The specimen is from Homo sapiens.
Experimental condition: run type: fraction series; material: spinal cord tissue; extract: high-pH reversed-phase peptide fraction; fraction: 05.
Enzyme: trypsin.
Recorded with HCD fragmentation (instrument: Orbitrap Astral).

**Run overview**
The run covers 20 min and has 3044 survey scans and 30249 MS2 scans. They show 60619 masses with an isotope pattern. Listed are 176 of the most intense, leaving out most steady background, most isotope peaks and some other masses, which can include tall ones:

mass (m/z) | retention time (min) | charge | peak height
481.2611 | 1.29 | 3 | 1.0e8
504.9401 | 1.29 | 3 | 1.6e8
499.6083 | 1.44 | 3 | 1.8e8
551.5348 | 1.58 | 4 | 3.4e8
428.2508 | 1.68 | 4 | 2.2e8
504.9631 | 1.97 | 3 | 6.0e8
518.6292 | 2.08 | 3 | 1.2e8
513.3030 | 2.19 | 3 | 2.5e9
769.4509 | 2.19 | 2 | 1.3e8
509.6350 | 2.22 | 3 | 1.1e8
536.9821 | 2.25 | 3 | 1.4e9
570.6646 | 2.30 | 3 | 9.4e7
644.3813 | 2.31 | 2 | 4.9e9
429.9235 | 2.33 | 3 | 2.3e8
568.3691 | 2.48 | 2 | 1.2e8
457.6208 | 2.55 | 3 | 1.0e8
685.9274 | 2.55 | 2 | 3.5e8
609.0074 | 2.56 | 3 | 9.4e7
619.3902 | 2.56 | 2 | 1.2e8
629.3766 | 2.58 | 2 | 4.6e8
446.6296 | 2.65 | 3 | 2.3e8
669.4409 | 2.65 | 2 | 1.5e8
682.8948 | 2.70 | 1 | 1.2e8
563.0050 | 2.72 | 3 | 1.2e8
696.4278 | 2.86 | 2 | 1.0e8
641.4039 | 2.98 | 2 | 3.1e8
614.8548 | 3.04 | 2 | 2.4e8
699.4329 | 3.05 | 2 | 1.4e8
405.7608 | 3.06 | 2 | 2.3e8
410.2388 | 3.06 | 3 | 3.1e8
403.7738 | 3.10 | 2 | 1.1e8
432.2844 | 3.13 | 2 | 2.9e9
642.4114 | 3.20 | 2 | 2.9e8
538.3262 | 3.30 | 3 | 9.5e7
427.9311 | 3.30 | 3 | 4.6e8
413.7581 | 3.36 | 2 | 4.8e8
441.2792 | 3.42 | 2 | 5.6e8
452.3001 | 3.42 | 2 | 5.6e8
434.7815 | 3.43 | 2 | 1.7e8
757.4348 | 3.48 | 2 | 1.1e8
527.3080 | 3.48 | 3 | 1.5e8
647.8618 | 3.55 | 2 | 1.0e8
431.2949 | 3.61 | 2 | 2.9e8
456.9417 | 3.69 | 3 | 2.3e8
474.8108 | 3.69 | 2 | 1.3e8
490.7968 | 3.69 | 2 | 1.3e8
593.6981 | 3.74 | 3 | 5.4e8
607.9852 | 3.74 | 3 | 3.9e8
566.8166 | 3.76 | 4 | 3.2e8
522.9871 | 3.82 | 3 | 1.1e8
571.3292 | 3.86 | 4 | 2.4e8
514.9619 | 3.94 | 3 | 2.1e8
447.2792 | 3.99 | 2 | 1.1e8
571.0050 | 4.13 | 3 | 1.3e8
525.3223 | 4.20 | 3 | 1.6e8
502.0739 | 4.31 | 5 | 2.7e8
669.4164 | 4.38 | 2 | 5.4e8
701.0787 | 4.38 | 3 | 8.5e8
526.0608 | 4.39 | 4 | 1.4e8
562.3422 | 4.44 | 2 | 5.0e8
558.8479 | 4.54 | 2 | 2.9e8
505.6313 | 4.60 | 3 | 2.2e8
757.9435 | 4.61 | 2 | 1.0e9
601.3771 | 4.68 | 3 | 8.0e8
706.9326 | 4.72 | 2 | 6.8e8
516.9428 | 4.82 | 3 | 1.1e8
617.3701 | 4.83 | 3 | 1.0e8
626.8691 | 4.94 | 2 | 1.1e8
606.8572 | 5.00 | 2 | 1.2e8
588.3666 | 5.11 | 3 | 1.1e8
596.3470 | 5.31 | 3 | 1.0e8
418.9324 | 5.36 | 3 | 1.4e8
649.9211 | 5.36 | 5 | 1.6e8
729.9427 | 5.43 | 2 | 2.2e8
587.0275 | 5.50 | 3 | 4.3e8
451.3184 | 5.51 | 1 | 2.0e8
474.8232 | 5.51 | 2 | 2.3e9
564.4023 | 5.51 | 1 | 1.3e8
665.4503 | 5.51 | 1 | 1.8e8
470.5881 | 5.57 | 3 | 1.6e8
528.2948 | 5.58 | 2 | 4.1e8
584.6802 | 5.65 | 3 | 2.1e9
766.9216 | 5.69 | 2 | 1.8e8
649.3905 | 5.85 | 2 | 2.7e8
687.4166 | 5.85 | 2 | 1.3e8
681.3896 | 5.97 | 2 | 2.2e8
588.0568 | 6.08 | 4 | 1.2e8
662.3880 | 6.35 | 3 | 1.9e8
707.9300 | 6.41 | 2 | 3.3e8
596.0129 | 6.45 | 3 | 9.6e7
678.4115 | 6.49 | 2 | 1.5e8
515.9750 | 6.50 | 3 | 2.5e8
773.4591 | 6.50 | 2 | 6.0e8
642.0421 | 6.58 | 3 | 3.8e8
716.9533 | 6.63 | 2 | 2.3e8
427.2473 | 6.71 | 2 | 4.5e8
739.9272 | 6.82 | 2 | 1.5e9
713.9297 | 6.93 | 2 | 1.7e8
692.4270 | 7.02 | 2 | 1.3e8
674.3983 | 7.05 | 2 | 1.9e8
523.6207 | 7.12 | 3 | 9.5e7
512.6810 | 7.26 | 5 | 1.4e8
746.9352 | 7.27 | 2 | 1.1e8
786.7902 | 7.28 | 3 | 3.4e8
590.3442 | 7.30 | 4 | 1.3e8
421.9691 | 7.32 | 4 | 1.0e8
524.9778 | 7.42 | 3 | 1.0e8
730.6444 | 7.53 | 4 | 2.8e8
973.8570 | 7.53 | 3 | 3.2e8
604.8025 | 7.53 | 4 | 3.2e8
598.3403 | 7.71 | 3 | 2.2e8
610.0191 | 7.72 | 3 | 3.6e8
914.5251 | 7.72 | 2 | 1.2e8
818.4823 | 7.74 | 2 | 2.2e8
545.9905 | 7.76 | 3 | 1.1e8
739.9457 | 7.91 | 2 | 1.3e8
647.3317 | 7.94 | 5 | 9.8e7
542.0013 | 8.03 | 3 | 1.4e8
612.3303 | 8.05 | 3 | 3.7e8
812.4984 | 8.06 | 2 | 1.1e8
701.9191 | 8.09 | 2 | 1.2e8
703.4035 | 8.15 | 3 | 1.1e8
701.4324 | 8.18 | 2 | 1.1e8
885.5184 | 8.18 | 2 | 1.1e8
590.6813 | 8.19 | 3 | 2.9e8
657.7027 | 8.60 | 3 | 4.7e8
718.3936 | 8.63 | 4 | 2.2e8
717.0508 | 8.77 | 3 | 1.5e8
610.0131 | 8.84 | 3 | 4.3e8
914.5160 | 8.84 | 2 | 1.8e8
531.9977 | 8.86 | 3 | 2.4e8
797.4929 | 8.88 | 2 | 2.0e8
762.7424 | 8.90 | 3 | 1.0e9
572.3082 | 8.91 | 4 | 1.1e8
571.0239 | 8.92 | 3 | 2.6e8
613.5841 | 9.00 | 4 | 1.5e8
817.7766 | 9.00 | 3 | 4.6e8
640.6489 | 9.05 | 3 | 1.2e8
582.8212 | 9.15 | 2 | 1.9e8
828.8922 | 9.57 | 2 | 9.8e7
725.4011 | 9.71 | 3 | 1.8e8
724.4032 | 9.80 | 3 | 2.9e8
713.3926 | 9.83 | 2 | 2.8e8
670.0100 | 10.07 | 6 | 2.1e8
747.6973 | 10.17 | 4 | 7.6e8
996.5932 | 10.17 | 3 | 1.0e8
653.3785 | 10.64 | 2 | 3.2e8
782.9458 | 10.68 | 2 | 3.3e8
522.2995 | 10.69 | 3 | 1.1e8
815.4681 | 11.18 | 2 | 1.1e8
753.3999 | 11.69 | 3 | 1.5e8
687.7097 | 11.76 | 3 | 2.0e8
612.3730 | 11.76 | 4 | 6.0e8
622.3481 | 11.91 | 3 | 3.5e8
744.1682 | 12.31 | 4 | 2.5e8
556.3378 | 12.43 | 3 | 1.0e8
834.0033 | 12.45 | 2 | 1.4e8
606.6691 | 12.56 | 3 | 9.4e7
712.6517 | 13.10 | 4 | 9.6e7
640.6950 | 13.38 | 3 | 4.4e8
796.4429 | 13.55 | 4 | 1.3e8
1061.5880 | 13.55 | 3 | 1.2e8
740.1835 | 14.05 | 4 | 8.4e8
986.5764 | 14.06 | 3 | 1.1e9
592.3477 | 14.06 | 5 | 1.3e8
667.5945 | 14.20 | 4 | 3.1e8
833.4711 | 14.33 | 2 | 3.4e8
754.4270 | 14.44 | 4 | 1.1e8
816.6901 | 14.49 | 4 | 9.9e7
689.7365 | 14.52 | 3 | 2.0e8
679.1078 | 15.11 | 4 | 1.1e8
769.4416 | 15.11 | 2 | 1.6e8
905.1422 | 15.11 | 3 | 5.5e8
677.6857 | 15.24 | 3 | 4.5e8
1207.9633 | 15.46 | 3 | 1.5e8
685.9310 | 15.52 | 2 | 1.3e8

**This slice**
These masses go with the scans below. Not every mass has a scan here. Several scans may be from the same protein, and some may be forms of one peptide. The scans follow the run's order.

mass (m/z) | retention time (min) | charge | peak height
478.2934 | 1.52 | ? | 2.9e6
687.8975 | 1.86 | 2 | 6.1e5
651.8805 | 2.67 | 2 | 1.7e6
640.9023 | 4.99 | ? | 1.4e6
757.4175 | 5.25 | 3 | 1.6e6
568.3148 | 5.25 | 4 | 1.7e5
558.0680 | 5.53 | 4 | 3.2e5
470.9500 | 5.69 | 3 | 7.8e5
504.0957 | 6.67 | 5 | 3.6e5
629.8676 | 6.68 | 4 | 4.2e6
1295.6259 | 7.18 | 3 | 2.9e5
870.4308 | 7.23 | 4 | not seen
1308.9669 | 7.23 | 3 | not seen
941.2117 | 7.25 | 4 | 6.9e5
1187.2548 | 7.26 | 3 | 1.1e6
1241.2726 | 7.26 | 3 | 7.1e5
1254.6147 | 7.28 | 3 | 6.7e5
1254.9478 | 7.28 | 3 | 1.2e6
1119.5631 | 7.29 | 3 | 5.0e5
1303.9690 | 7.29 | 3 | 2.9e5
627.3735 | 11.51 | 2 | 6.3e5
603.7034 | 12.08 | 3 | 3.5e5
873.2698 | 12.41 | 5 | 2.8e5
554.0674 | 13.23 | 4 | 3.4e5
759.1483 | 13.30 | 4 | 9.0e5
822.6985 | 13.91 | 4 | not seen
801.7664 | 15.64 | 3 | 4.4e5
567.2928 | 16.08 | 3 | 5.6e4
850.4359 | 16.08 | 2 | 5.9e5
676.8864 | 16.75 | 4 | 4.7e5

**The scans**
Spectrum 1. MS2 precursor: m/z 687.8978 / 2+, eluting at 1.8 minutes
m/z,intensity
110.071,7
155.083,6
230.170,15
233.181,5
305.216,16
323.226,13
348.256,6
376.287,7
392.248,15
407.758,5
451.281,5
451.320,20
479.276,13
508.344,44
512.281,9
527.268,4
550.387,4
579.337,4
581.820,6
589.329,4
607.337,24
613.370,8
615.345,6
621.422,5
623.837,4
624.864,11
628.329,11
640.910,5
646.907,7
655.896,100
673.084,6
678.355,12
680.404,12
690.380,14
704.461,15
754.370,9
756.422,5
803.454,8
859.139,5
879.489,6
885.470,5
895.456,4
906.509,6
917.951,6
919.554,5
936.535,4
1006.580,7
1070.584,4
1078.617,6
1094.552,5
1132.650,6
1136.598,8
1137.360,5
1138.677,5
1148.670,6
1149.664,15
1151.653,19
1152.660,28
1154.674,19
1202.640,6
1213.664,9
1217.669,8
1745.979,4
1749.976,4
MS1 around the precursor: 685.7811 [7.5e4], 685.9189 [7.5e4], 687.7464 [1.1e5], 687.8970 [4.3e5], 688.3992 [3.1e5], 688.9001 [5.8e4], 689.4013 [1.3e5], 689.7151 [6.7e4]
Ions assigned:
- 451.32: y1 +K(+304.21)
- 508.34: y2 +G
- 621.42: y3 +I
- 392.25: b1 +(+304.21)-S
- 479.28: b2 +S
- 607.34: b3 +Q
- 754.37: b4 +M(+15.99)
- 704.46: y4-CH4SO
- 879.49: y5-NH3
- 919.55: y6-CH4SO
- 589.33: b3-H2O
- 803.45: b5-CH4SO
- 451.28: a2
- 579.34: a3
- 655.90: parent-CH4SO²⁺
- 305.22: whole tag
Sequences that fit: {"(+304.21)-SSQM(+15.99)IGK(+304.21)": "99%"}
From: Succinate--CoA ligase [ADP-forming] subunit beta, mitochondrial (SUCLA2, Q9P2R7)

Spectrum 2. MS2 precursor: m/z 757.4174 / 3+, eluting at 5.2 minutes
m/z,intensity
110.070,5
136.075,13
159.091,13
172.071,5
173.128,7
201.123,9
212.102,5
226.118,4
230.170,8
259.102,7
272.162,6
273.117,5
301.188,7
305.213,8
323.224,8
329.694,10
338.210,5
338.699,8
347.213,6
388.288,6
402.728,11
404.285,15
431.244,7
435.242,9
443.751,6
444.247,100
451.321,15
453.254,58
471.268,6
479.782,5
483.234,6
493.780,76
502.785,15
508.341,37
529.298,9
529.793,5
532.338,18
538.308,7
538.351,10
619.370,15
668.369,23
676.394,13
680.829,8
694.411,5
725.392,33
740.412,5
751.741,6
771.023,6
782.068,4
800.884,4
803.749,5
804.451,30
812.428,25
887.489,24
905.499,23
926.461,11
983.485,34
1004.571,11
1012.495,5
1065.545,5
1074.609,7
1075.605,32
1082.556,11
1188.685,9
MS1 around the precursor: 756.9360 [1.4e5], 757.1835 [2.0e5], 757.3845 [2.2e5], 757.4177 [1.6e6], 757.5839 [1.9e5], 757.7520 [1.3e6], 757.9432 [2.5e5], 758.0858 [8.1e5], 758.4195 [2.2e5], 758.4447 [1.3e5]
Ions assigned:
- 451.32: y1 +K(+304.21)
- 508.34: y2 +G
- 668.37: y3 +C(+57.02)
- 725.39: y4 +G
- 812.43: y5 +S
- 926.46: y6 +N
- 983.49: y7 +G
- 1082.56: y8 +V
- 404.29: b1 +(+304.21)-V
- 532.34: b2 +Q
- 619.37: b3 +S
- 676.39: b4 +G
- 804.45: b5 +Q
- 905.50: b6 +T
- 1004.57: b7 +V
- 1075.61: b8 +A
- 1188.69: b9 +L
- 483.23: y7-H2O²⁺
- 1065.55: y8-NH3
- 887.49: b6-H2O
- 751.74: parent-NH3³⁺
- 172.07: int. GN
- 173.13: int. TV-CO
- 201.12: int. TV
- 259.10: int. GNS
- 272.16: int. TVA
- 273.12: int. QSG
- 305.21: whole tag
Sequences that fit: {"(+304.21)-VQSGQTVALVGNSGC(+57.02)GK(+304.21)": "99%"}
From: ATP-dependent translocase ABCB1 (ABCB1, P08183)

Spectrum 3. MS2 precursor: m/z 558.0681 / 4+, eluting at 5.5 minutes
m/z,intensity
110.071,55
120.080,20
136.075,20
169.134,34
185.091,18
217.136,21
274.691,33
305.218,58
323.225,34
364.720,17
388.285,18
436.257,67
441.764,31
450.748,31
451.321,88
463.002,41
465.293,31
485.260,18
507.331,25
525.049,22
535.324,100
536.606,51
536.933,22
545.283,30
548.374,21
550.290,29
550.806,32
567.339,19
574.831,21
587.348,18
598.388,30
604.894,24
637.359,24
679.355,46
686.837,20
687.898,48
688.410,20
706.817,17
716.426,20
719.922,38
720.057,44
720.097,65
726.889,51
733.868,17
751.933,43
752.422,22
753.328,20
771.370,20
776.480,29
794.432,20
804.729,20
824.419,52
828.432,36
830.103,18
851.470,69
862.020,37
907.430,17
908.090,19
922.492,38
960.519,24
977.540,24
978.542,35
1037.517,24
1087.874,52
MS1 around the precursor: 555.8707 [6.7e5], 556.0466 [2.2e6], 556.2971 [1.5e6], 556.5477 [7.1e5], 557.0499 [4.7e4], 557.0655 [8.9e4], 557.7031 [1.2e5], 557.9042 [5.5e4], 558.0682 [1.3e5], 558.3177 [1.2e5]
Ions assigned:
- 451.32: y1 +K(+304.21)
- 776.48: y4 +PDL
- 604.89: y5²⁺ +K(+304.21)
- 436.26: b1 +(+304.21)-M
- 535.32: b2 +V
- 824.42: b9-H2O²⁺
- 507.33: a2
Sequences that fit: {"(+304.21)-MVPNDC(+57.02)K(+304.21)PDLK(+304.21)": "99%"}
From: N-chimaerin (CHN1, P15882)

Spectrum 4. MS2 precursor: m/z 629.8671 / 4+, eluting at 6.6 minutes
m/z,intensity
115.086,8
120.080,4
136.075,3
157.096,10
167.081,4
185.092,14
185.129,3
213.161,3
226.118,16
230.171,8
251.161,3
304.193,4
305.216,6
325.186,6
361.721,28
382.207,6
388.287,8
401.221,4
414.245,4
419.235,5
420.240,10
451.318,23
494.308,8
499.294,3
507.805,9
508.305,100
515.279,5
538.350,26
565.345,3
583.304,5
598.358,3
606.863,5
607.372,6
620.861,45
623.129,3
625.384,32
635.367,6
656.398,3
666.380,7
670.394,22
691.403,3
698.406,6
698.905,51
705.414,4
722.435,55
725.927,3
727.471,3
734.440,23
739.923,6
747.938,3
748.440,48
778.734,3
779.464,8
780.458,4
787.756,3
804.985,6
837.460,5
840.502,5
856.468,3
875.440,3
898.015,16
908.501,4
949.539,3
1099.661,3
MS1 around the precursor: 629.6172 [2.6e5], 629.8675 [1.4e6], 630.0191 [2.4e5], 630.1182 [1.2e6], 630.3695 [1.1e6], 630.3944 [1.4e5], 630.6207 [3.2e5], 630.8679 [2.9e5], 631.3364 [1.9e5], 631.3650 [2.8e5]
Ions assigned:
- 451.32: y1 +K(+304.21)
- 538.35: y2 +S
- 625.38: y3 +S
- 722.44: y4 +P
- 361.72: y4²⁺
- 837.46: y5 +D
- 419.24: y5²⁺
- 908.50: y6 +A
- 420.24: b1 +(+304.21)-D
- 583.30: b2 +Y
- 508.31: b3²⁺ +K(+304.21)
- 620.86: b5²⁺ +PQ
- 670.39: b6²⁺ +V
- 698.91: b7²⁺ +G
- 748.44: b8²⁺ +V
- 804.99: b9²⁺ +I
- 840.50: b10²⁺ +A
- 898.02: b11²⁺ +D
- 607.37: y3-H2O
- 304.19: y3-H2O²⁺
- 705.41: y4-NH3
- 739.92: b8-NH3²⁺
- 157.10: int. VG
- 167.08: int. PS-H2O
- 185.09: int. PS
- 185.13: int. IA
- 213.16: int. VI
- 226.12: int. PQ
- 325.19: int. PQV
- 382.21: int. PQVG
- 136.08: immonium Y
- 305.22: whole tag
Sequences that fit: {"(+304.21)-DYK(+304.21)PQVGVIADPSSK(+304.21)": "99%"}
From: Collagen alpha-1(XII) chain (COL12A1, Q99715)

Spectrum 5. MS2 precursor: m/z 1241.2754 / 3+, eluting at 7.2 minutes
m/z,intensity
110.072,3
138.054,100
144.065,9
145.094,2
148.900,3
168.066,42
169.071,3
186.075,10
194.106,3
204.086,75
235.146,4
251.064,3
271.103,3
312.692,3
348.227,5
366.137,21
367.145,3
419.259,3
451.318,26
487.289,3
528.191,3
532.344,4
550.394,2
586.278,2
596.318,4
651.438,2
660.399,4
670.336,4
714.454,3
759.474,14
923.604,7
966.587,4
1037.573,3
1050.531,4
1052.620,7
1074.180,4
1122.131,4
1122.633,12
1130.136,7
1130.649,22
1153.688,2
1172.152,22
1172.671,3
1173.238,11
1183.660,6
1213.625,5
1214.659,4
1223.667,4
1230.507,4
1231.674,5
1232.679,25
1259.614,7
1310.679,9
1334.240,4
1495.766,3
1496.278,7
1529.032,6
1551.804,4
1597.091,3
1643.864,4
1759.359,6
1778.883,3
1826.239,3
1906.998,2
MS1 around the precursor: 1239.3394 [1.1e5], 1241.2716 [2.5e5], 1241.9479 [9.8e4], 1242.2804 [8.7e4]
Ions assigned:
- 451.32: y1 +K(+304.21)
- 550.39: y2 +V
- 651.44: y3 +T
- 1052.62: y7
- 1153.69: y8 +T
- 419.26: b1 +(+304.21)-N
- 532.34: b2 +L
- 660.40: b3 +Q
- 759.47: b4 +V
- 138.05: ox HexNAc fragment
- 144.07: ox HexNAc fragment
- 168.07: ox HexNAc-2H2O
- 186.08: ox HexNAc-H2O
- 204.09: ox HexNAc
- 366.14: ox HexHexNAc
- 528.19: ox Hex2HexNAc
- 1130.65: Y0²⁺
- 1495.77: Y4²⁺
- 1496.28: Y4²⁺ M+1
Sequences that fit: {"(+304.21)-NLQVYN(+1460.53)ATSNSLTVK(+304.21) picked at isotope +1": "90%"}
From: Collagen alpha-1(XII) chain (COL12A1, Q99715)

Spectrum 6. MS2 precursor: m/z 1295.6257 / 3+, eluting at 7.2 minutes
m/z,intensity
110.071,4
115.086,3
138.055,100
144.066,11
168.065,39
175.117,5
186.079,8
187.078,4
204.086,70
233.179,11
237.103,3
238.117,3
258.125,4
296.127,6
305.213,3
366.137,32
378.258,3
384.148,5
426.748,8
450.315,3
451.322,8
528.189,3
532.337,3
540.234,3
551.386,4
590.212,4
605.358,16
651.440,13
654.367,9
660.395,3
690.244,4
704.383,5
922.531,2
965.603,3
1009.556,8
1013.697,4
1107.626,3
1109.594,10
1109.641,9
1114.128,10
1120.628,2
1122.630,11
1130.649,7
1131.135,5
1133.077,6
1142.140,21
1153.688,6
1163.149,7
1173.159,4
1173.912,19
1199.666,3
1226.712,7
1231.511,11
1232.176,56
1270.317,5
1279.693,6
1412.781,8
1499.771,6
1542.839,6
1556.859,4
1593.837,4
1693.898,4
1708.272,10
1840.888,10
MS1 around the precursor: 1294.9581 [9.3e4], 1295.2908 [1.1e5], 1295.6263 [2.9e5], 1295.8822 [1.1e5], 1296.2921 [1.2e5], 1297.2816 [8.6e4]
Ions assigned:
- 451.32: y1 +K(+304.21)
- 651.44: y3 +TV
- 965.60: y6 +NSL
- 1153.69: y8 +TS
- 532.34: b2 +(+304.21)-NL
- 660.40: b3 +Q
- 922.53: b5 +VY
- 1107.63: b7 +NA
- 1693.90: b13-NH3
- 138.06: ox HexNAc fragment
- 144.07: ox HexNAc fragment
- 168.07: ox HexNAc-2H2O
- 186.08: ox HexNAc-H2O
- 204.09: ox HexNAc
- 366.14: ox HexHexNAc
- 528.19: ox Hex2HexNAc
- 1130.65: Y0²⁺
- 1232.18: Y1²⁺
Sequences that fit: {"(+304.21)-NLQVYN(+1622.58)ATSNSLTVK(+304.21) picked at isotope +2": "90%"}
From: Collagen alpha-1(XII) chain (COL12A1, Q99715)

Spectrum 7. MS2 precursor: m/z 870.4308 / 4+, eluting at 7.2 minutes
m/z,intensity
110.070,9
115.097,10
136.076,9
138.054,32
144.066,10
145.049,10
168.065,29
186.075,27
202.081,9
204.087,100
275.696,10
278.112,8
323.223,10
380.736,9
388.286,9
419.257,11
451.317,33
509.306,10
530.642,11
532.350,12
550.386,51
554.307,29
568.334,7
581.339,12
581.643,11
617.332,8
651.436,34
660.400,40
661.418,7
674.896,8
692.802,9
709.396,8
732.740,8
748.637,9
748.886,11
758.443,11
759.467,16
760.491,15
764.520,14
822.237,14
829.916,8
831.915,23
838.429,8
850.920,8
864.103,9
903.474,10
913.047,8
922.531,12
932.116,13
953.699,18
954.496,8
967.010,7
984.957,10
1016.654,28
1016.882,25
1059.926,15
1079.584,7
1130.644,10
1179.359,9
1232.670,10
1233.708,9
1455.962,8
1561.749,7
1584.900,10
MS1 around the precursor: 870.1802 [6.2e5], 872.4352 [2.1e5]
Ions assigned: none made
Sequences that fit: unassigned

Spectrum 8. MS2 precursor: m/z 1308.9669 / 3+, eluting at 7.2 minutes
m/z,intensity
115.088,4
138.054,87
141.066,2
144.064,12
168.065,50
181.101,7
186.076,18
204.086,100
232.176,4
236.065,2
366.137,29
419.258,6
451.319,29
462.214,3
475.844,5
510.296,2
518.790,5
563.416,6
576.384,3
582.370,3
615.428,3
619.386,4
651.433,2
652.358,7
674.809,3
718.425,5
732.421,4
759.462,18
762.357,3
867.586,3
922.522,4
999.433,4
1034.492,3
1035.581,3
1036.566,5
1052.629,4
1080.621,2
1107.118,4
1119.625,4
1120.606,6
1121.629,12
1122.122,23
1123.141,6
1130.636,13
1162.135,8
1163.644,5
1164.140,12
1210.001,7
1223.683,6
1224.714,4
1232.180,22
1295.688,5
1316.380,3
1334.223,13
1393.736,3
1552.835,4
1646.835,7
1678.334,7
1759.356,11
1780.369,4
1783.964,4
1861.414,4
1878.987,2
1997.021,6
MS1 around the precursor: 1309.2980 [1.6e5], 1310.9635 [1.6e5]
Ions assigned:
- 451.32: y1 +K(+304.21)
- 651.43: y3 +TV
- 1052.63: y7
- 1224.71: y9 +AT
- 419.26: b1 +(+304.21)-N
- 759.46: b4 +LQV
- 922.52: b5 +Y
- 1036.57: b6 +N
- 1295.69: b9 +ATS
- 1035.58: y7-NH3
- 138.05: ox HexNAc fragment
- 144.06: ox HexNAc fragment
- 168.07: ox HexNAc-2H2O
- 186.08: ox HexNAc-H2O
- 204.09: ox HexNAc
- 366.14: ox HexHexNAc
- 1130.64: Y0²⁺
- 1232.18: Y1²⁺
Sequences that fit: {"(+304.21)-NLQVYN(+1663.61)ATSNSLTVK(+304.21) picked at isotope +1": "90%"}
From: Collagen alpha-1(XII) chain (COL12A1, Q99715)

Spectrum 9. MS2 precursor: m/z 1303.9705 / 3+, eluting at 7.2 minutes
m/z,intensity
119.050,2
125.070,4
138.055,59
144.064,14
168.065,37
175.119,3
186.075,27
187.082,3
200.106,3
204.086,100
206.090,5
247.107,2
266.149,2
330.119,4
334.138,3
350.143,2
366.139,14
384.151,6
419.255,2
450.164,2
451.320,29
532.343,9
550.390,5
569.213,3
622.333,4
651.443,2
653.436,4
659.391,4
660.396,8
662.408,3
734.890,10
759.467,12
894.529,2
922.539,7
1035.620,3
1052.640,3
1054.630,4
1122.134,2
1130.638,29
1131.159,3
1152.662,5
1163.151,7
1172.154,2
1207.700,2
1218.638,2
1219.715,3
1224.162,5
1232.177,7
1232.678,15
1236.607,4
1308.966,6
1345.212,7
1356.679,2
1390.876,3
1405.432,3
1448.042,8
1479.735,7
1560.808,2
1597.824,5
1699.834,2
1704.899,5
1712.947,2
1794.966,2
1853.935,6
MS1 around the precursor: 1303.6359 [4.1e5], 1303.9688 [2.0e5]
Ions assigned:
- 451.32: y1 +K(+304.21)
- 550.39: y2 +V
- 651.44: y3 +T
- 1052.64: y7
- 419.26: b1 +(+304.21)-N
- 532.34: b2 +L
- 660.40: b3 +Q
- 759.47: b4 +V
- 922.54: b5 +Y
- 1035.62: y7-NH3
- 1207.70: y9-NH3
- 1479.74: b11-NH3
- 138.06: ox HexNAc fragment
- 144.06: ox HexNAc fragment
- 168.07: ox HexNAc-2H2O
- 186.08: ox HexNAc-H2O
- 204.09: ox HexNAc
- 366.14: ox HexHexNAc
- 1130.64: Y0²⁺
- 1232.18: Y1²⁺
- 1232.68: Y1²⁺ M+1
Sequences that fit: {"(+304.21)-NLQVYNATSNSLTVK(+304.21) with an N-glycan of about 1648 Da, composition not settled, taking the precursor as the M+2 isotope peak": "90%"}
From: Collagen alpha-1(XII) chain (COL12A1, Q99715)

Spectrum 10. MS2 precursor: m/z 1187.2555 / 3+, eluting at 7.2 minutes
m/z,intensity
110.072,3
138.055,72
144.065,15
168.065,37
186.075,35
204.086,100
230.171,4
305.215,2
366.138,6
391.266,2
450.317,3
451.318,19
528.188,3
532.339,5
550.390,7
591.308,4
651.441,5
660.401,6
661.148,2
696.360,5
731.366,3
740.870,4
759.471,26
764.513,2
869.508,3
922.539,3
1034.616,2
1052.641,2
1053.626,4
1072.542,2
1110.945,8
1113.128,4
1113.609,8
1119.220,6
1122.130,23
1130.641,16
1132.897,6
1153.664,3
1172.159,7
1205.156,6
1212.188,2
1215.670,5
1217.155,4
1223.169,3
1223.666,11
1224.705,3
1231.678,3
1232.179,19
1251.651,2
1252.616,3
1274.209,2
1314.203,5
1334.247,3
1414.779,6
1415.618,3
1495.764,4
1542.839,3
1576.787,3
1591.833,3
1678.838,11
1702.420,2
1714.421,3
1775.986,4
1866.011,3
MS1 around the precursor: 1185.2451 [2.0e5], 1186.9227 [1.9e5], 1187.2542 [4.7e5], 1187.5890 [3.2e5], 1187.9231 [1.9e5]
Ions assigned:
- 451.32: y1 +K(+304.21)
- 550.39: y2 +V
- 651.44: y3 +T
- 764.51: y4 +L
- 1052.64: y7 +SNS
- 1153.66: y8 +T
- 1224.71: y9 +A
- 532.34: b2 +(+304.21)-NL
- 660.40: b3 +Q
- 759.47: b4 +V
- 922.54: b5 +Y
- 1034.62: y7-H2O
- 1591.83: b12-H2O
- 391.27: a1
- 138.06: ox HexNAc fragment
- 144.07: ox HexNAc fragment
- 168.07: ox HexNAc-2H2O
- 186.08: ox HexNAc-H2O
- 204.09: ox HexNAc
- 366.14: ox HexHexNAc
- 528.19: ox Hex2HexNAc
- 1130.64: Y0²⁺
- 1232.18: Y1²⁺
- 1495.76: Y4²⁺
- 1576.79: Y5²⁺
- 305.22: whole tag
Sequences that fit: {"(+304.21)-NLQVYN(+1298.48)ATSNSLTVK(+304.21) picked at isotope +1": "90%"}
From: Collagen alpha-1(XII) chain (COL12A1, Q99715)

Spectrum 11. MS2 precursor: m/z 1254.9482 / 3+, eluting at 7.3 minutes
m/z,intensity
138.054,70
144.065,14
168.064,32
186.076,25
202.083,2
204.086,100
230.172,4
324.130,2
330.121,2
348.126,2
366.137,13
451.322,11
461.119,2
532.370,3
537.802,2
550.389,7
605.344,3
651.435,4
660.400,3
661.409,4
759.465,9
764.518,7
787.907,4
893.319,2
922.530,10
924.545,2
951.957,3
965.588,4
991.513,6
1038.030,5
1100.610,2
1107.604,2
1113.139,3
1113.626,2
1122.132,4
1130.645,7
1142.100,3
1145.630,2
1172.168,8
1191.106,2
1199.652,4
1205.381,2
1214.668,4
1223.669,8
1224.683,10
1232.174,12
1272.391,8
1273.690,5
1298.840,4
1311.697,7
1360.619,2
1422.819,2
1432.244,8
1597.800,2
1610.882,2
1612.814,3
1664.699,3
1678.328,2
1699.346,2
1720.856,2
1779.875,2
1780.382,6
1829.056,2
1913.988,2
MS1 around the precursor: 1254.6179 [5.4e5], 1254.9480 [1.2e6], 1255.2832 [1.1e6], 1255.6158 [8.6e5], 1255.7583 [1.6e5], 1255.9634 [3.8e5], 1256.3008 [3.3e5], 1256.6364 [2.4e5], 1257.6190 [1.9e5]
Ions assigned:
- 451.32: y1 +K(+304.21)
- 550.39: y2 +V
- 651.44: y3 +T
- 764.52: y4 +L
- 965.59: y6 +NS
- 660.40: b3 +(+304.21)-NLQ
- 759.47: b4 +V
- 922.53: b5 +Y
- 1107.60: b7 +NA
- 138.05: ox HexNAc fragment
- 144.07: ox HexNAc fragment
- 168.06: ox HexNAc-2H2O
- 186.08: ox HexNAc-H2O
- 204.09: ox HexNAc
- 366.14: ox HexHexNAc
- 1130.65: Y0²⁺
- 1232.17: Y1²⁺
- 202.08: int. SN
- 661.41: b3 M+1
Sequences that fit: {"(+304.21)-NLQVYN(+1501.56)ATSNSLTVK(+304.21) picked at isotope +1": "90%"}
From: Collagen alpha-1(XII) chain (COL12A1, Q99715)

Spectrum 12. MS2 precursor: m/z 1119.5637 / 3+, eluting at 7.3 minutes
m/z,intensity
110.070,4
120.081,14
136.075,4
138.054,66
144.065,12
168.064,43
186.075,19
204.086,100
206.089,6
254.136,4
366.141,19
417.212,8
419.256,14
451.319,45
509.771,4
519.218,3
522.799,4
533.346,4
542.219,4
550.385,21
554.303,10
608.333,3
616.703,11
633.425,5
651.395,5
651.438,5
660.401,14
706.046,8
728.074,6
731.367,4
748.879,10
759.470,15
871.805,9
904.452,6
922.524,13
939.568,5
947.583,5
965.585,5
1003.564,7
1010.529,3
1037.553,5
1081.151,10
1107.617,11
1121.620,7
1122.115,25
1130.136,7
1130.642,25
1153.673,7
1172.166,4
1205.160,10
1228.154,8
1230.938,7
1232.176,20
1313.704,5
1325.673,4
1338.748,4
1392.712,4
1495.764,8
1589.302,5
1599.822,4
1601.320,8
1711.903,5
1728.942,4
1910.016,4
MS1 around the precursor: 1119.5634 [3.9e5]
Ions assigned:
- 451.32: y1 +K(+304.21)
- 550.39: y2 +V
- 651.44: y3 +T
- 965.59: y6 +NSL
- 1153.67: y8 +TS
- 1338.75: y10 +NA
- 1728.94: y13 +QVY
- 419.26: b1 +(+304.21)-N
- 660.40: b3 +LQ
- 759.47: b4 +V
- 922.52: b5 +Y
- 1107.62: b7 +NA
- 633.43: y3-H2O
- 947.58: y6-H2O
- 1711.90: y13-NH3
- 1392.71: b10-NH3
- 138.05: ox HexNAc fragment
- 144.07: ox HexNAc fragment
- 168.06: ox HexNAc-2H2O
- 186.08: ox HexNAc-H2O
- 204.09: ox HexNAc
- 366.14: ox HexHexNAc
- 1130.64: Y0²⁺
- 1232.18: Y1²⁺
- 1495.76: Y4²⁺
- 136.08: immonium Y
Sequences that fit: {"(+304.21)-NLQVYN(+1095.40)ATSNSLTVK(+304.21) picked at isotope +1": "90%"}
From: Collagen alpha-1(XII) chain (COL12A1, Q99715)

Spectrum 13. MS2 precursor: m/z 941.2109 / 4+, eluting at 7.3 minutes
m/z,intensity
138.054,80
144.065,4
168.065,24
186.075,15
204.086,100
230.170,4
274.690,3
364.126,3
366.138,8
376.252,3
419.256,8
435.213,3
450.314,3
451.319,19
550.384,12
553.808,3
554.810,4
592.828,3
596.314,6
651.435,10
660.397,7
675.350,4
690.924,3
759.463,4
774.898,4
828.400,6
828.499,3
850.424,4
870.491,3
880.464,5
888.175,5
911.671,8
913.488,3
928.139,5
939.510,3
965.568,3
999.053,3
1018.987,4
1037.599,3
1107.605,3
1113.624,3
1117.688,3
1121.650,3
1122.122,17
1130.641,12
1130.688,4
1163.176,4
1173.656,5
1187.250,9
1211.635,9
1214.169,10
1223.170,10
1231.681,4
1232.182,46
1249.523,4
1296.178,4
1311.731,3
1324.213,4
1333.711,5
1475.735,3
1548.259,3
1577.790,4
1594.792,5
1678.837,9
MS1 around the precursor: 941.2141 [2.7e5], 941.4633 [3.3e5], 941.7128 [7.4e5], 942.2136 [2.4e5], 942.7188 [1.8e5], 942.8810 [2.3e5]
Ions assigned:
- 451.32: y1 +K(+304.21)
- 550.38: y2 +V
- 651.44: y3 +T
- 419.26: b1 +(+304.21)-N
- 660.40: b3 +LQ
- 759.46: b4 +V
- 1107.61: b7 +YNA
- 138.05: ox HexNAc fragment
- 144.07: ox HexNAc fragment
- 168.07: ox HexNAc-2H2O
- 186.08: ox HexNAc-H2O
- 204.09: ox HexNAc
- 366.14: ox HexHexNAc
- 1130.64: Y0²⁺
- 1232.18: Y1²⁺
- 1333.71: Y2²⁺
Sequences that fit: {"(+304.21)-NLQVYN(+1501.56)ATSNSLTVK(+304.21)": "90%"}
From: Collagen alpha-1(XII) chain (COL12A1, Q99715)

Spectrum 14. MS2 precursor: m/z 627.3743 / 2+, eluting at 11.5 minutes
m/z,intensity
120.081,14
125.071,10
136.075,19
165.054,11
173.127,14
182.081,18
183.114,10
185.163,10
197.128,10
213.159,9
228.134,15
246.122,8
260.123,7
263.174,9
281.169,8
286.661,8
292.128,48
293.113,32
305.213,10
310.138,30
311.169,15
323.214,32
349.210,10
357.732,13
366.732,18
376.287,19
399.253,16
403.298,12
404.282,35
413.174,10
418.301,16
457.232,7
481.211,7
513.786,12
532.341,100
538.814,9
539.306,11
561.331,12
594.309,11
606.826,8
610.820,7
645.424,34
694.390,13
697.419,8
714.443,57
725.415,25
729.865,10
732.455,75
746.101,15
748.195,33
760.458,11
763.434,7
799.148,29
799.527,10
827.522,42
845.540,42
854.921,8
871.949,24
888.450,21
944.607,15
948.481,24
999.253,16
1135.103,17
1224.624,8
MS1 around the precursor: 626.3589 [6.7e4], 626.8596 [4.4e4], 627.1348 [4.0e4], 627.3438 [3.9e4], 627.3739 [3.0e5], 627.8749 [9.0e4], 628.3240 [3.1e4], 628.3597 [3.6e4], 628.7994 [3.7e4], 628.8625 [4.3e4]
Ions assigned:
- 182.08: y1 +Y
- 310.14: y2 +Q
- 404.28: b1 +(+304.21)-V
- 532.34: b2 +Q
- 645.42: b3 +I
- 732.46: b4 +S
- 845.54: b5 +L
- 944.61: b6 +V
- 292.13: y2-H2O
- 293.11: y2-NH3
- 714.44: b4-H2O
- 827.52: b5-H2O
- 376.29: a1
- 185.16: int. LV-CO
- 213.16: int. LV
- 228.13: int. VQ
- 136.08: immonium Y
- 305.21: whole tag
Sequences that fit: {"(+304.21)-VQISLVQY": "99%"}
From: Collagen alpha-1(XII) chain (COL12A1, Q99715)

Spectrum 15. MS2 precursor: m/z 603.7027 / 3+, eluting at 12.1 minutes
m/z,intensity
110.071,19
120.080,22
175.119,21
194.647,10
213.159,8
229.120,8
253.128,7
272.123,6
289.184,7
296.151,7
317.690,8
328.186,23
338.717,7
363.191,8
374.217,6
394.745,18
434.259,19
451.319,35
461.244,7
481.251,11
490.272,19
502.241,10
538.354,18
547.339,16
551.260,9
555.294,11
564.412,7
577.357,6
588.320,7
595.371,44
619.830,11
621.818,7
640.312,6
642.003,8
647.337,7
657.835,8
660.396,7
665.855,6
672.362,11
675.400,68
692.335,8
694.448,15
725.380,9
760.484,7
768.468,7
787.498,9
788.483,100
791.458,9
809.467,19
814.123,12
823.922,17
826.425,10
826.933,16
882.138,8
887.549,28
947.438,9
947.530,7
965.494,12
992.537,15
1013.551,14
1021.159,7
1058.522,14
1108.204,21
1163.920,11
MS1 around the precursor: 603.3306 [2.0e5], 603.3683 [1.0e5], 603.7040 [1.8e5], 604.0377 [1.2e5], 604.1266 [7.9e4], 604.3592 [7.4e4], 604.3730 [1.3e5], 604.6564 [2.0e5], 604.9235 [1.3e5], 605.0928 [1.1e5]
Ions assigned:
- 451.32: y1 +K(+304.21)
- 538.35: y2 +S
- 595.37: y3 +G
- 694.45: y4 +V
- 809.47: y5 +D
- 434.26: b1 +(+304.21)-E
- 547.34: b2 +I
- 675.40: b4 +AG
- 788.48: b5 +I
- 887.55: b6 +V
- 577.36: y3-H2O
- 289.18: y3-H2O²⁺
- 338.72: y4-H2O²⁺
- 791.46: y5-H2O
- 760.48: a5
- 213.16: int. IV
- 272.12: int. DVG
- 328.19: int. VLD
Sequences that fit: {"(+304.21)-EIAGIVLDVGSK(+304.21)": "99%"}
From: Quinone oxidoreductase-like protein 1 (CRYZL1, O95825)

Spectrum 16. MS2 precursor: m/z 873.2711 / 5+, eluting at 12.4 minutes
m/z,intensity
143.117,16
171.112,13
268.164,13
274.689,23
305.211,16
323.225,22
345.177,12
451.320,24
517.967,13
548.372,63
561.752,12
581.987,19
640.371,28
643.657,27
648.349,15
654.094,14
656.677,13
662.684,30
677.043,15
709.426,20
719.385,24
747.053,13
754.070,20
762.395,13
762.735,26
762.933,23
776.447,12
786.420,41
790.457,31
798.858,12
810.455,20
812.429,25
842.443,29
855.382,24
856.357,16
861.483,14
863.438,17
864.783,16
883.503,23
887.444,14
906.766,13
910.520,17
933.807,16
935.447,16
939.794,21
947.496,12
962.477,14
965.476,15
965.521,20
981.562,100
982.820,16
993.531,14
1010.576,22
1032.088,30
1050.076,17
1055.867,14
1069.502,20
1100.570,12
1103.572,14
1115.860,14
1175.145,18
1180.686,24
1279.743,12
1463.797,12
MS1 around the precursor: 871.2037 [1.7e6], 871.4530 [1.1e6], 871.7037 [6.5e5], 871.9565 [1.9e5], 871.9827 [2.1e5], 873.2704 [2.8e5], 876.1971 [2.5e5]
Ions assigned: none made
Sequences that fit: no peptide assigned

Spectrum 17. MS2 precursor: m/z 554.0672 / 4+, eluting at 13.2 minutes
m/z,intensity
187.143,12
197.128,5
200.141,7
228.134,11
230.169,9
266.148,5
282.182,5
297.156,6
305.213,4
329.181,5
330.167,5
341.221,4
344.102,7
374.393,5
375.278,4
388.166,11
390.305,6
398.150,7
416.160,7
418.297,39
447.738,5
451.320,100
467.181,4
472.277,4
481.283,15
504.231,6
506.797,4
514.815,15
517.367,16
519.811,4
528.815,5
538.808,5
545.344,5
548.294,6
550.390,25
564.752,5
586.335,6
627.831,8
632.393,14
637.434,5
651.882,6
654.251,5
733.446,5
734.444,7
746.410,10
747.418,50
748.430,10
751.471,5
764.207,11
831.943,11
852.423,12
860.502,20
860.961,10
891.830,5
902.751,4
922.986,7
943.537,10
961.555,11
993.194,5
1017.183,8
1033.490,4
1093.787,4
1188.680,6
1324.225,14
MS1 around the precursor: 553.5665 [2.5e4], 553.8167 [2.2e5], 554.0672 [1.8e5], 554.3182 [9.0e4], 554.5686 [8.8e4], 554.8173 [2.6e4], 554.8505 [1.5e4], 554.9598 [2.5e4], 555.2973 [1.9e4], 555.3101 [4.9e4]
Ions assigned:
- 451.32: y1 +K(+304.21)
- 550.39: y2 +V
- 751.47: y4 +NS
- 418.30: b1 +(+304.21)-I
- 517.37: b2 +V
- 632.39: b3 +D
- 747.42: b4 +D
- 860.50: b5 +L
- 961.56: b6 +T
- 1188.68: b8 +IN
- 733.45: y4-H2O
- 734.44: y4-NH3
- 447.74: y5-NH3²⁺
- 943.54: b6-H2O
- 390.31: a1
- 200.14: int. IN-CO
- 228.13: int. IN
- 329.18: int. TIN
- 330.17: int. DLT
- 341.22: int. INL
- 388.17: int. NLC(+57.02)
- 305.21: whole tag
Sequences that fit: {"(+304.21)-IVDDLTINLC(+57.02)NSVK(+304.21) picked at isotope +1": "99%"}
From: Collagen alpha-1(XII) chain (COL12A1, Q99715)

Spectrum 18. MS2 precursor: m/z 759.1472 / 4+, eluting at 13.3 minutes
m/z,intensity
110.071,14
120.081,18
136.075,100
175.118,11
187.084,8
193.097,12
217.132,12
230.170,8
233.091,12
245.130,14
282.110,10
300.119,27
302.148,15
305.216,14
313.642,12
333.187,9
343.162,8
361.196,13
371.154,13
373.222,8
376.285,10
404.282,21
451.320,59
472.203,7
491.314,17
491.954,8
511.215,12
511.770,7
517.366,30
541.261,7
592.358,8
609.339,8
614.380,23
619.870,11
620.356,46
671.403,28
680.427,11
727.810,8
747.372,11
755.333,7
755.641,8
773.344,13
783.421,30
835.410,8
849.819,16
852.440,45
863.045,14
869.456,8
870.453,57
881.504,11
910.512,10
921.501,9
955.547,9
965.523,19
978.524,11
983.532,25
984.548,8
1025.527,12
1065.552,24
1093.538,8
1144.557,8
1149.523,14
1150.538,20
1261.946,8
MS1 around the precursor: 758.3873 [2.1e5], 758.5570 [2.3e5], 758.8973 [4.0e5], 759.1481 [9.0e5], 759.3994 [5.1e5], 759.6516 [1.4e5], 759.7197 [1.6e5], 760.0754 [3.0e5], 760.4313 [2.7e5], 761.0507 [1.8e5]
Ions assigned:
- 451.32: y1 +K(+304.21)
- 614.38: y2 +Y
- 671.40: y3 +G
- 921.50: y5 +YS
- 978.52: y6 +G
- 1065.55: y7 +S
- 1025.53: y17²⁺
- 404.28: b1 +(+304.21)-V
- 491.31: b2 +S
- 620.36: b3 +E
- 783.42: b4 +Y
- 870.45: b5 +S
- 983.53: b6 +L
- 852.44: b5-H2O
- 965.52: b6-H2O
- 376.29: a1
- 592.36: a3
- 955.55: a6
- 217.13: int. PF-CO
- 245.13: int. PF
- 282.11: int. PSD-H2O
- 300.12: int. PSD
- 302.15: int. GPF
- 371.15: int. PSDA
- 472.20: int. PSDAT
- 120.08: immonium F
- 136.08: immonium Y
- 305.22: whole tag
Sequences that fit: {"(+304.21)-VSEYSLPSDATGPFVLSGYSGYK(+304.21) picked at isotope +1": "99%"}
From: WD repeat-containing protein 91 (WDR91, A4D1P6)

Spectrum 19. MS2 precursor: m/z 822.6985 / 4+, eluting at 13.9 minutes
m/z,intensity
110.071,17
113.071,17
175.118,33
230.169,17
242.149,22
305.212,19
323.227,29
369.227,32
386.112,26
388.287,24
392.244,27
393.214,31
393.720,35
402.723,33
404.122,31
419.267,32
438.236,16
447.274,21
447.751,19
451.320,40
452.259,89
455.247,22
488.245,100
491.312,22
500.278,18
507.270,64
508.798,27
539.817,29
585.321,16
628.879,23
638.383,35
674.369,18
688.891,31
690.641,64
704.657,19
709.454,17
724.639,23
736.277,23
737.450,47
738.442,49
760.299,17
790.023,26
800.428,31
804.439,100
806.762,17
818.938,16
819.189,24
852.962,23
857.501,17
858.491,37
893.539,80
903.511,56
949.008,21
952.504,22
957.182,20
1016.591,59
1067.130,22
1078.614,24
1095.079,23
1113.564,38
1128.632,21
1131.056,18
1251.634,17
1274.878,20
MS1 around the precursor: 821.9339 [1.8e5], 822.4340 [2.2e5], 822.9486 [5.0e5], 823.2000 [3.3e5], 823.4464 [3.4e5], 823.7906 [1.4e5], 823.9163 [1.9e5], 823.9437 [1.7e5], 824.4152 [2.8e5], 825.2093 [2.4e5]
Ions assigned:
- 175.12: y1 +R
- 488.25: y4 +PSE
- 1078.61: y7 +ASK(+304.21)
- 539.82: y7²⁺
- 688.89: y10²⁺ +ANI
- 392.24: b1 +(+304.21)-S
- 491.31: b2 +V
- 638.38: b3 +F
- 737.45: b4 +V
- 893.54: b6 +VG
- 903.51: y5-NH3
- 452.26: y5-NH3²⁺
- 709.45: a4
- 305.21: whole tag
Sequences that fit: {"(+304.21)-SVFVVGVADVDYNELANIASK(+304.21)PSER": "90%"}
From: Collagen alpha-1(XII) chain (COL12A1, Q99715)

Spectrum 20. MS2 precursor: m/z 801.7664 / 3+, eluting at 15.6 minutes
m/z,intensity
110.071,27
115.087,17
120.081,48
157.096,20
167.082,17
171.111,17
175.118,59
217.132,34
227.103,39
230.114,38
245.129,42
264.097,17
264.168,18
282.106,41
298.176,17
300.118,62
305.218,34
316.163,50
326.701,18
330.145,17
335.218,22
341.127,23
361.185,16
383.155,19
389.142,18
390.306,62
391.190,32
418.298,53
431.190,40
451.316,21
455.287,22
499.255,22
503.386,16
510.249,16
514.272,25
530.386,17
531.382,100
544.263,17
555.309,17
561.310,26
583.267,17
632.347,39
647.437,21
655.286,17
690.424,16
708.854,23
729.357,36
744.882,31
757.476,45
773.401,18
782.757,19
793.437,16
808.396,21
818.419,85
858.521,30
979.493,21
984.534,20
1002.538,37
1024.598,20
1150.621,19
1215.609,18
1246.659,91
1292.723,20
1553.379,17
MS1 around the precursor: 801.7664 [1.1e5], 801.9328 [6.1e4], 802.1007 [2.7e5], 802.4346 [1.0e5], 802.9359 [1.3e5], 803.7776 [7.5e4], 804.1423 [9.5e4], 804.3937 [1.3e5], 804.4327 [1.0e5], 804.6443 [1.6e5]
Ions assigned:
- 175.12: y1 +R
- 391.19: y3 +TD
- 632.35: y5 +QI
- 818.42: y6 +W
- 1002.54: y8 +AI
- 1246.66: y10 +PF
- 773.40: y13²⁺ +PSD
- 418.30: b1 +(+304.21)-L
- 531.38: b2 +L
- 757.48: b4 +PE
- 858.52: b5 +T
- 984.53: y8-H2O
- 1024.60: b7-H2O
- 390.31: a1
- 503.39: a2
- 282.11: int. PSD-H2O
- 300.12: int. PSD
- 316.16: int. PFA
- 431.19: int. DPFA
- 120.08: immonium F
Sequences that fit: {"(+304.21)-LLPETPSDPFAIWQITDR": "99%"}
From: Collagen alpha-1(XII) chain (COL12A1, Q99715)

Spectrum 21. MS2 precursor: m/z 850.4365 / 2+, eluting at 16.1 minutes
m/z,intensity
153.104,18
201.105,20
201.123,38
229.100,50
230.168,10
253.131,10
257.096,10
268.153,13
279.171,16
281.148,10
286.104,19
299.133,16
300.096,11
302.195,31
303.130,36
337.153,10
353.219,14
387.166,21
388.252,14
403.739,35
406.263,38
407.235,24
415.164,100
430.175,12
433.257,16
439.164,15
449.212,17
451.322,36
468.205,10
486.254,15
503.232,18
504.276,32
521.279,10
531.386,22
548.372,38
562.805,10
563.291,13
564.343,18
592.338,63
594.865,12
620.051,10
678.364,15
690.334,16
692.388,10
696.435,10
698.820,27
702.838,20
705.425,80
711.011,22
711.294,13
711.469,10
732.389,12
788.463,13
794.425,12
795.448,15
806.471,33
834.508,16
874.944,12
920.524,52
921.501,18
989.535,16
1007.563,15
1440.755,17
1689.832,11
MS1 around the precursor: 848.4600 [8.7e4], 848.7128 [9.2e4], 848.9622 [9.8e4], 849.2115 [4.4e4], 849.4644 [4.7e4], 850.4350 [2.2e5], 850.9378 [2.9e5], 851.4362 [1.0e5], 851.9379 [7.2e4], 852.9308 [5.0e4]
Ions assigned:
- 279.17: y2 +LF
- 406.26: b1 +(+304.21)-T
- 592.34: b2 +W
- 705.43: b3 +I
- 806.47: b4 +T
- 920.52: b5 +N
- 1007.56: b6 +S
- 788.46: b4-H2O
- 989.54: b6-H2O
- 564.34: a2
- 299.13: int. NSP
- 303.13: int. TNS
- 415.16: int. PMAD
- 430.18: int. NSPM
Sequences that fit: {"(+304.21)-TWITNSPMADLF": "99%"}
From: Glutaryl-CoA dehydrogenase, mitochondrial (GCDH, Q92947)

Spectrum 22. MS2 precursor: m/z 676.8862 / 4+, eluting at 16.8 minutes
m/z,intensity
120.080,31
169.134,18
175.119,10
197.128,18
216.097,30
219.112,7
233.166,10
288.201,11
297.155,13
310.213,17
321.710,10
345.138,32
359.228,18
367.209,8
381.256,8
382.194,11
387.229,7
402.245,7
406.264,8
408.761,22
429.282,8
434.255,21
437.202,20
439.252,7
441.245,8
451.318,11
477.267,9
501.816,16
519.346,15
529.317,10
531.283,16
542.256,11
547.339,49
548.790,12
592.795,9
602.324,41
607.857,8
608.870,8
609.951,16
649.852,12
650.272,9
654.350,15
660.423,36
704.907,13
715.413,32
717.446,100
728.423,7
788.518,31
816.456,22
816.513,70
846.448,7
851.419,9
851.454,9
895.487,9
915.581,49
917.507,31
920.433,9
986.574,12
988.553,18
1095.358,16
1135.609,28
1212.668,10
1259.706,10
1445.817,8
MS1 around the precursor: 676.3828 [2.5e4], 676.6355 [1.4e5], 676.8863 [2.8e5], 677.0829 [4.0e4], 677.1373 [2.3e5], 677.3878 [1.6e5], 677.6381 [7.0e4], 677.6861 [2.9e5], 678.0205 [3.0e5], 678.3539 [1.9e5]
Ions assigned:
- 175.12: y1 +R
- 288.20: y2 +I
- 402.25: y3 +N
- 531.28: y4 +E
- 602.32: y5 +A
- 715.41: y6 +I
- 816.46: y7 +T
- 917.51: y8 +T
- 1135.61: y10 +FA
- 851.45: y15²⁺
- 434.26: b1 +(+304.21)-E
- 547.34: b2 +I
- 660.42: b3 +I
- 717.45: b4 +G
- 816.51: b5 +V
- 915.58: b6 +V
- 1259.71: b9 +SQE
- 406.26: a1
- 519.35: a2
- 788.52: a5
- 169.13: int. PV-CO
- 197.13: int. PV
- 216.10: int. SQ
- 219.11: int. FA
- 310.21: int. PVL
- 345.14: int. SQE
- 439.25: int. EPVL
- 120.08: immonium F
Sequences that fit: {"(+304.21)-EIIGVVSQEPVLFATTIAENIR picked at isotope +1": "99%"}
From: ATP-dependent translocase ABCB1 (ABCB1, P08183)

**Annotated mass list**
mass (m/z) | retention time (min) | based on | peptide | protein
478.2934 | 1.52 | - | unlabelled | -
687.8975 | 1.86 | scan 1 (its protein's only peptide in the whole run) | (+304.21)-SSQM(+15.99)IGK(+304.21) | SUCLA2 (rests on one peptide)
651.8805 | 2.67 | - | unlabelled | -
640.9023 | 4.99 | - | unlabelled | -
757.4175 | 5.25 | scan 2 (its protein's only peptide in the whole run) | (+304.21)-VQSGQTVALVGNSGC(+57.02)GK(+304.21) | ABCB1 (rests on one peptide)
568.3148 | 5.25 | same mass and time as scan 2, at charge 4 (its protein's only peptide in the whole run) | (+304.21)-VQSGQTVALVGNSGC(+57.02)GK(+304.21) | ABCB1 (rests on one peptide)
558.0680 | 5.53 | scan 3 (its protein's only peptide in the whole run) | (+304.21)-MVPNDC(+57.02)K(+304.21)PDLK(+304.21) | CHN1 (rests on one peptide)
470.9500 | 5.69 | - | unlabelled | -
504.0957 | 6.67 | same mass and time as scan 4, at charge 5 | (+304.21)-DYK(+304.21)PQVGVIADPSSK(+304.21) | COL12A1
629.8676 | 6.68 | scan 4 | (+304.21)-DYK(+304.21)PQVGVIADPSSK(+304.21) | COL12A1
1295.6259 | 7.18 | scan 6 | (+304.21)-NLQVYN(+1622.58)ATSNSLTVK(+304.21) picked at isotope +2 | COL12A1
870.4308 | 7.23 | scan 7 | unlabelled | -
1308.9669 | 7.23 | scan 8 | (+304.21)-NLQVYN(+1663.61)ATSNSLTVK(+304.21) picked at isotope +1 | COL12A1
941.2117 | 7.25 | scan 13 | (+304.21)-NLQVYN(+1501.56)ATSNSLTVK(+304.21) | COL12A1
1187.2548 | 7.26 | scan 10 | (+304.21)-NLQVYN(+1298.48)ATSNSLTVK(+304.21) picked at isotope +1 | COL12A1
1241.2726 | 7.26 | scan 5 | (+304.21)-NLQVYN(+1460.53)ATSNSLTVK(+304.21) picked at isotope +1 | COL12A1
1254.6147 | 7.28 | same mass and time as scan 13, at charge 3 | (+304.21)-NLQVYN(+1501.56)ATSNSLTVK(+304.21) | COL12A1
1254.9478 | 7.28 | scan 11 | (+304.21)-NLQVYN(+1501.56)ATSNSLTVK(+304.21) picked at isotope +1 | COL12A1
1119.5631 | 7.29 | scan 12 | (+304.21)-NLQVYN(+1095.40)ATSNSLTVK(+304.21) picked at isotope +1 | COL12A1
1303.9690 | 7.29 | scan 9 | (+304.21)-NLQVYNATSNSLTVK(+304.21) plus an N-glycan near 1648 Da; its composition is open, taking the precursor as the M+2 isotope peak | COL12A1
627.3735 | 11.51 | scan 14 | (+304.21)-VQISLVQY | COL12A1
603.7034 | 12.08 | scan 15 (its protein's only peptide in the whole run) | (+304.21)-EIAGIVLDVGSK(+304.21) | CRYZL1 (rests on one peptide)
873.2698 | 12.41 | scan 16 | unlabelled | -
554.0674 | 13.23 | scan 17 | (+304.21)-IVDDLTINLC(+57.02)NSVK(+304.21) picked at isotope +1 | COL12A1
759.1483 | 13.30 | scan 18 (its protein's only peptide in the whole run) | (+304.21)-VSEYSLPSDATGPFVLSGYSGYK(+304.21) picked at isotope +1 | WDR91 (rests on one peptide)
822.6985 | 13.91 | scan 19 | (+304.21)-SVFVVGVADVDYNELANIASK(+304.21)PSER | COL12A1
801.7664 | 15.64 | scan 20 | (+304.21)-LLPETPSDPFAIWQITDR | COL12A1
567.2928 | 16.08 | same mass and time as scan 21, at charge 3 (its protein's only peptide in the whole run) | (+304.21)-TWITNSPMADLF | GCDH (rests on one peptide)
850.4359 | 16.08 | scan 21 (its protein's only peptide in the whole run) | (+304.21)-TWITNSPMADLF | GCDH (rests on one peptide)
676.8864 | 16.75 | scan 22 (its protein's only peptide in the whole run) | (+304.21)-EIIGVVSQEPVLFATTIAENIR picked at isotope +1 | ABCB1 (rests on one peptide)

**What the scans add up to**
- Scans 2 and 22: 2 peptides of ATP-dependent translocase ABCB1 (ABCB1, P08183). These scans cover residues 417-433 and 468-489 of its 1280 residues.
- Scans 4, 5, 6, 8, 9, 10, 11, 12, 13, 14, 17, 19 and 20: 6 peptides of Collagen alpha-1(XII) chain (COL12A1, Q99715). These scans cover residues 477-484, 1367-1380, 1758-1772, 2454-2478 and 2585-2617 of its 3063 residues.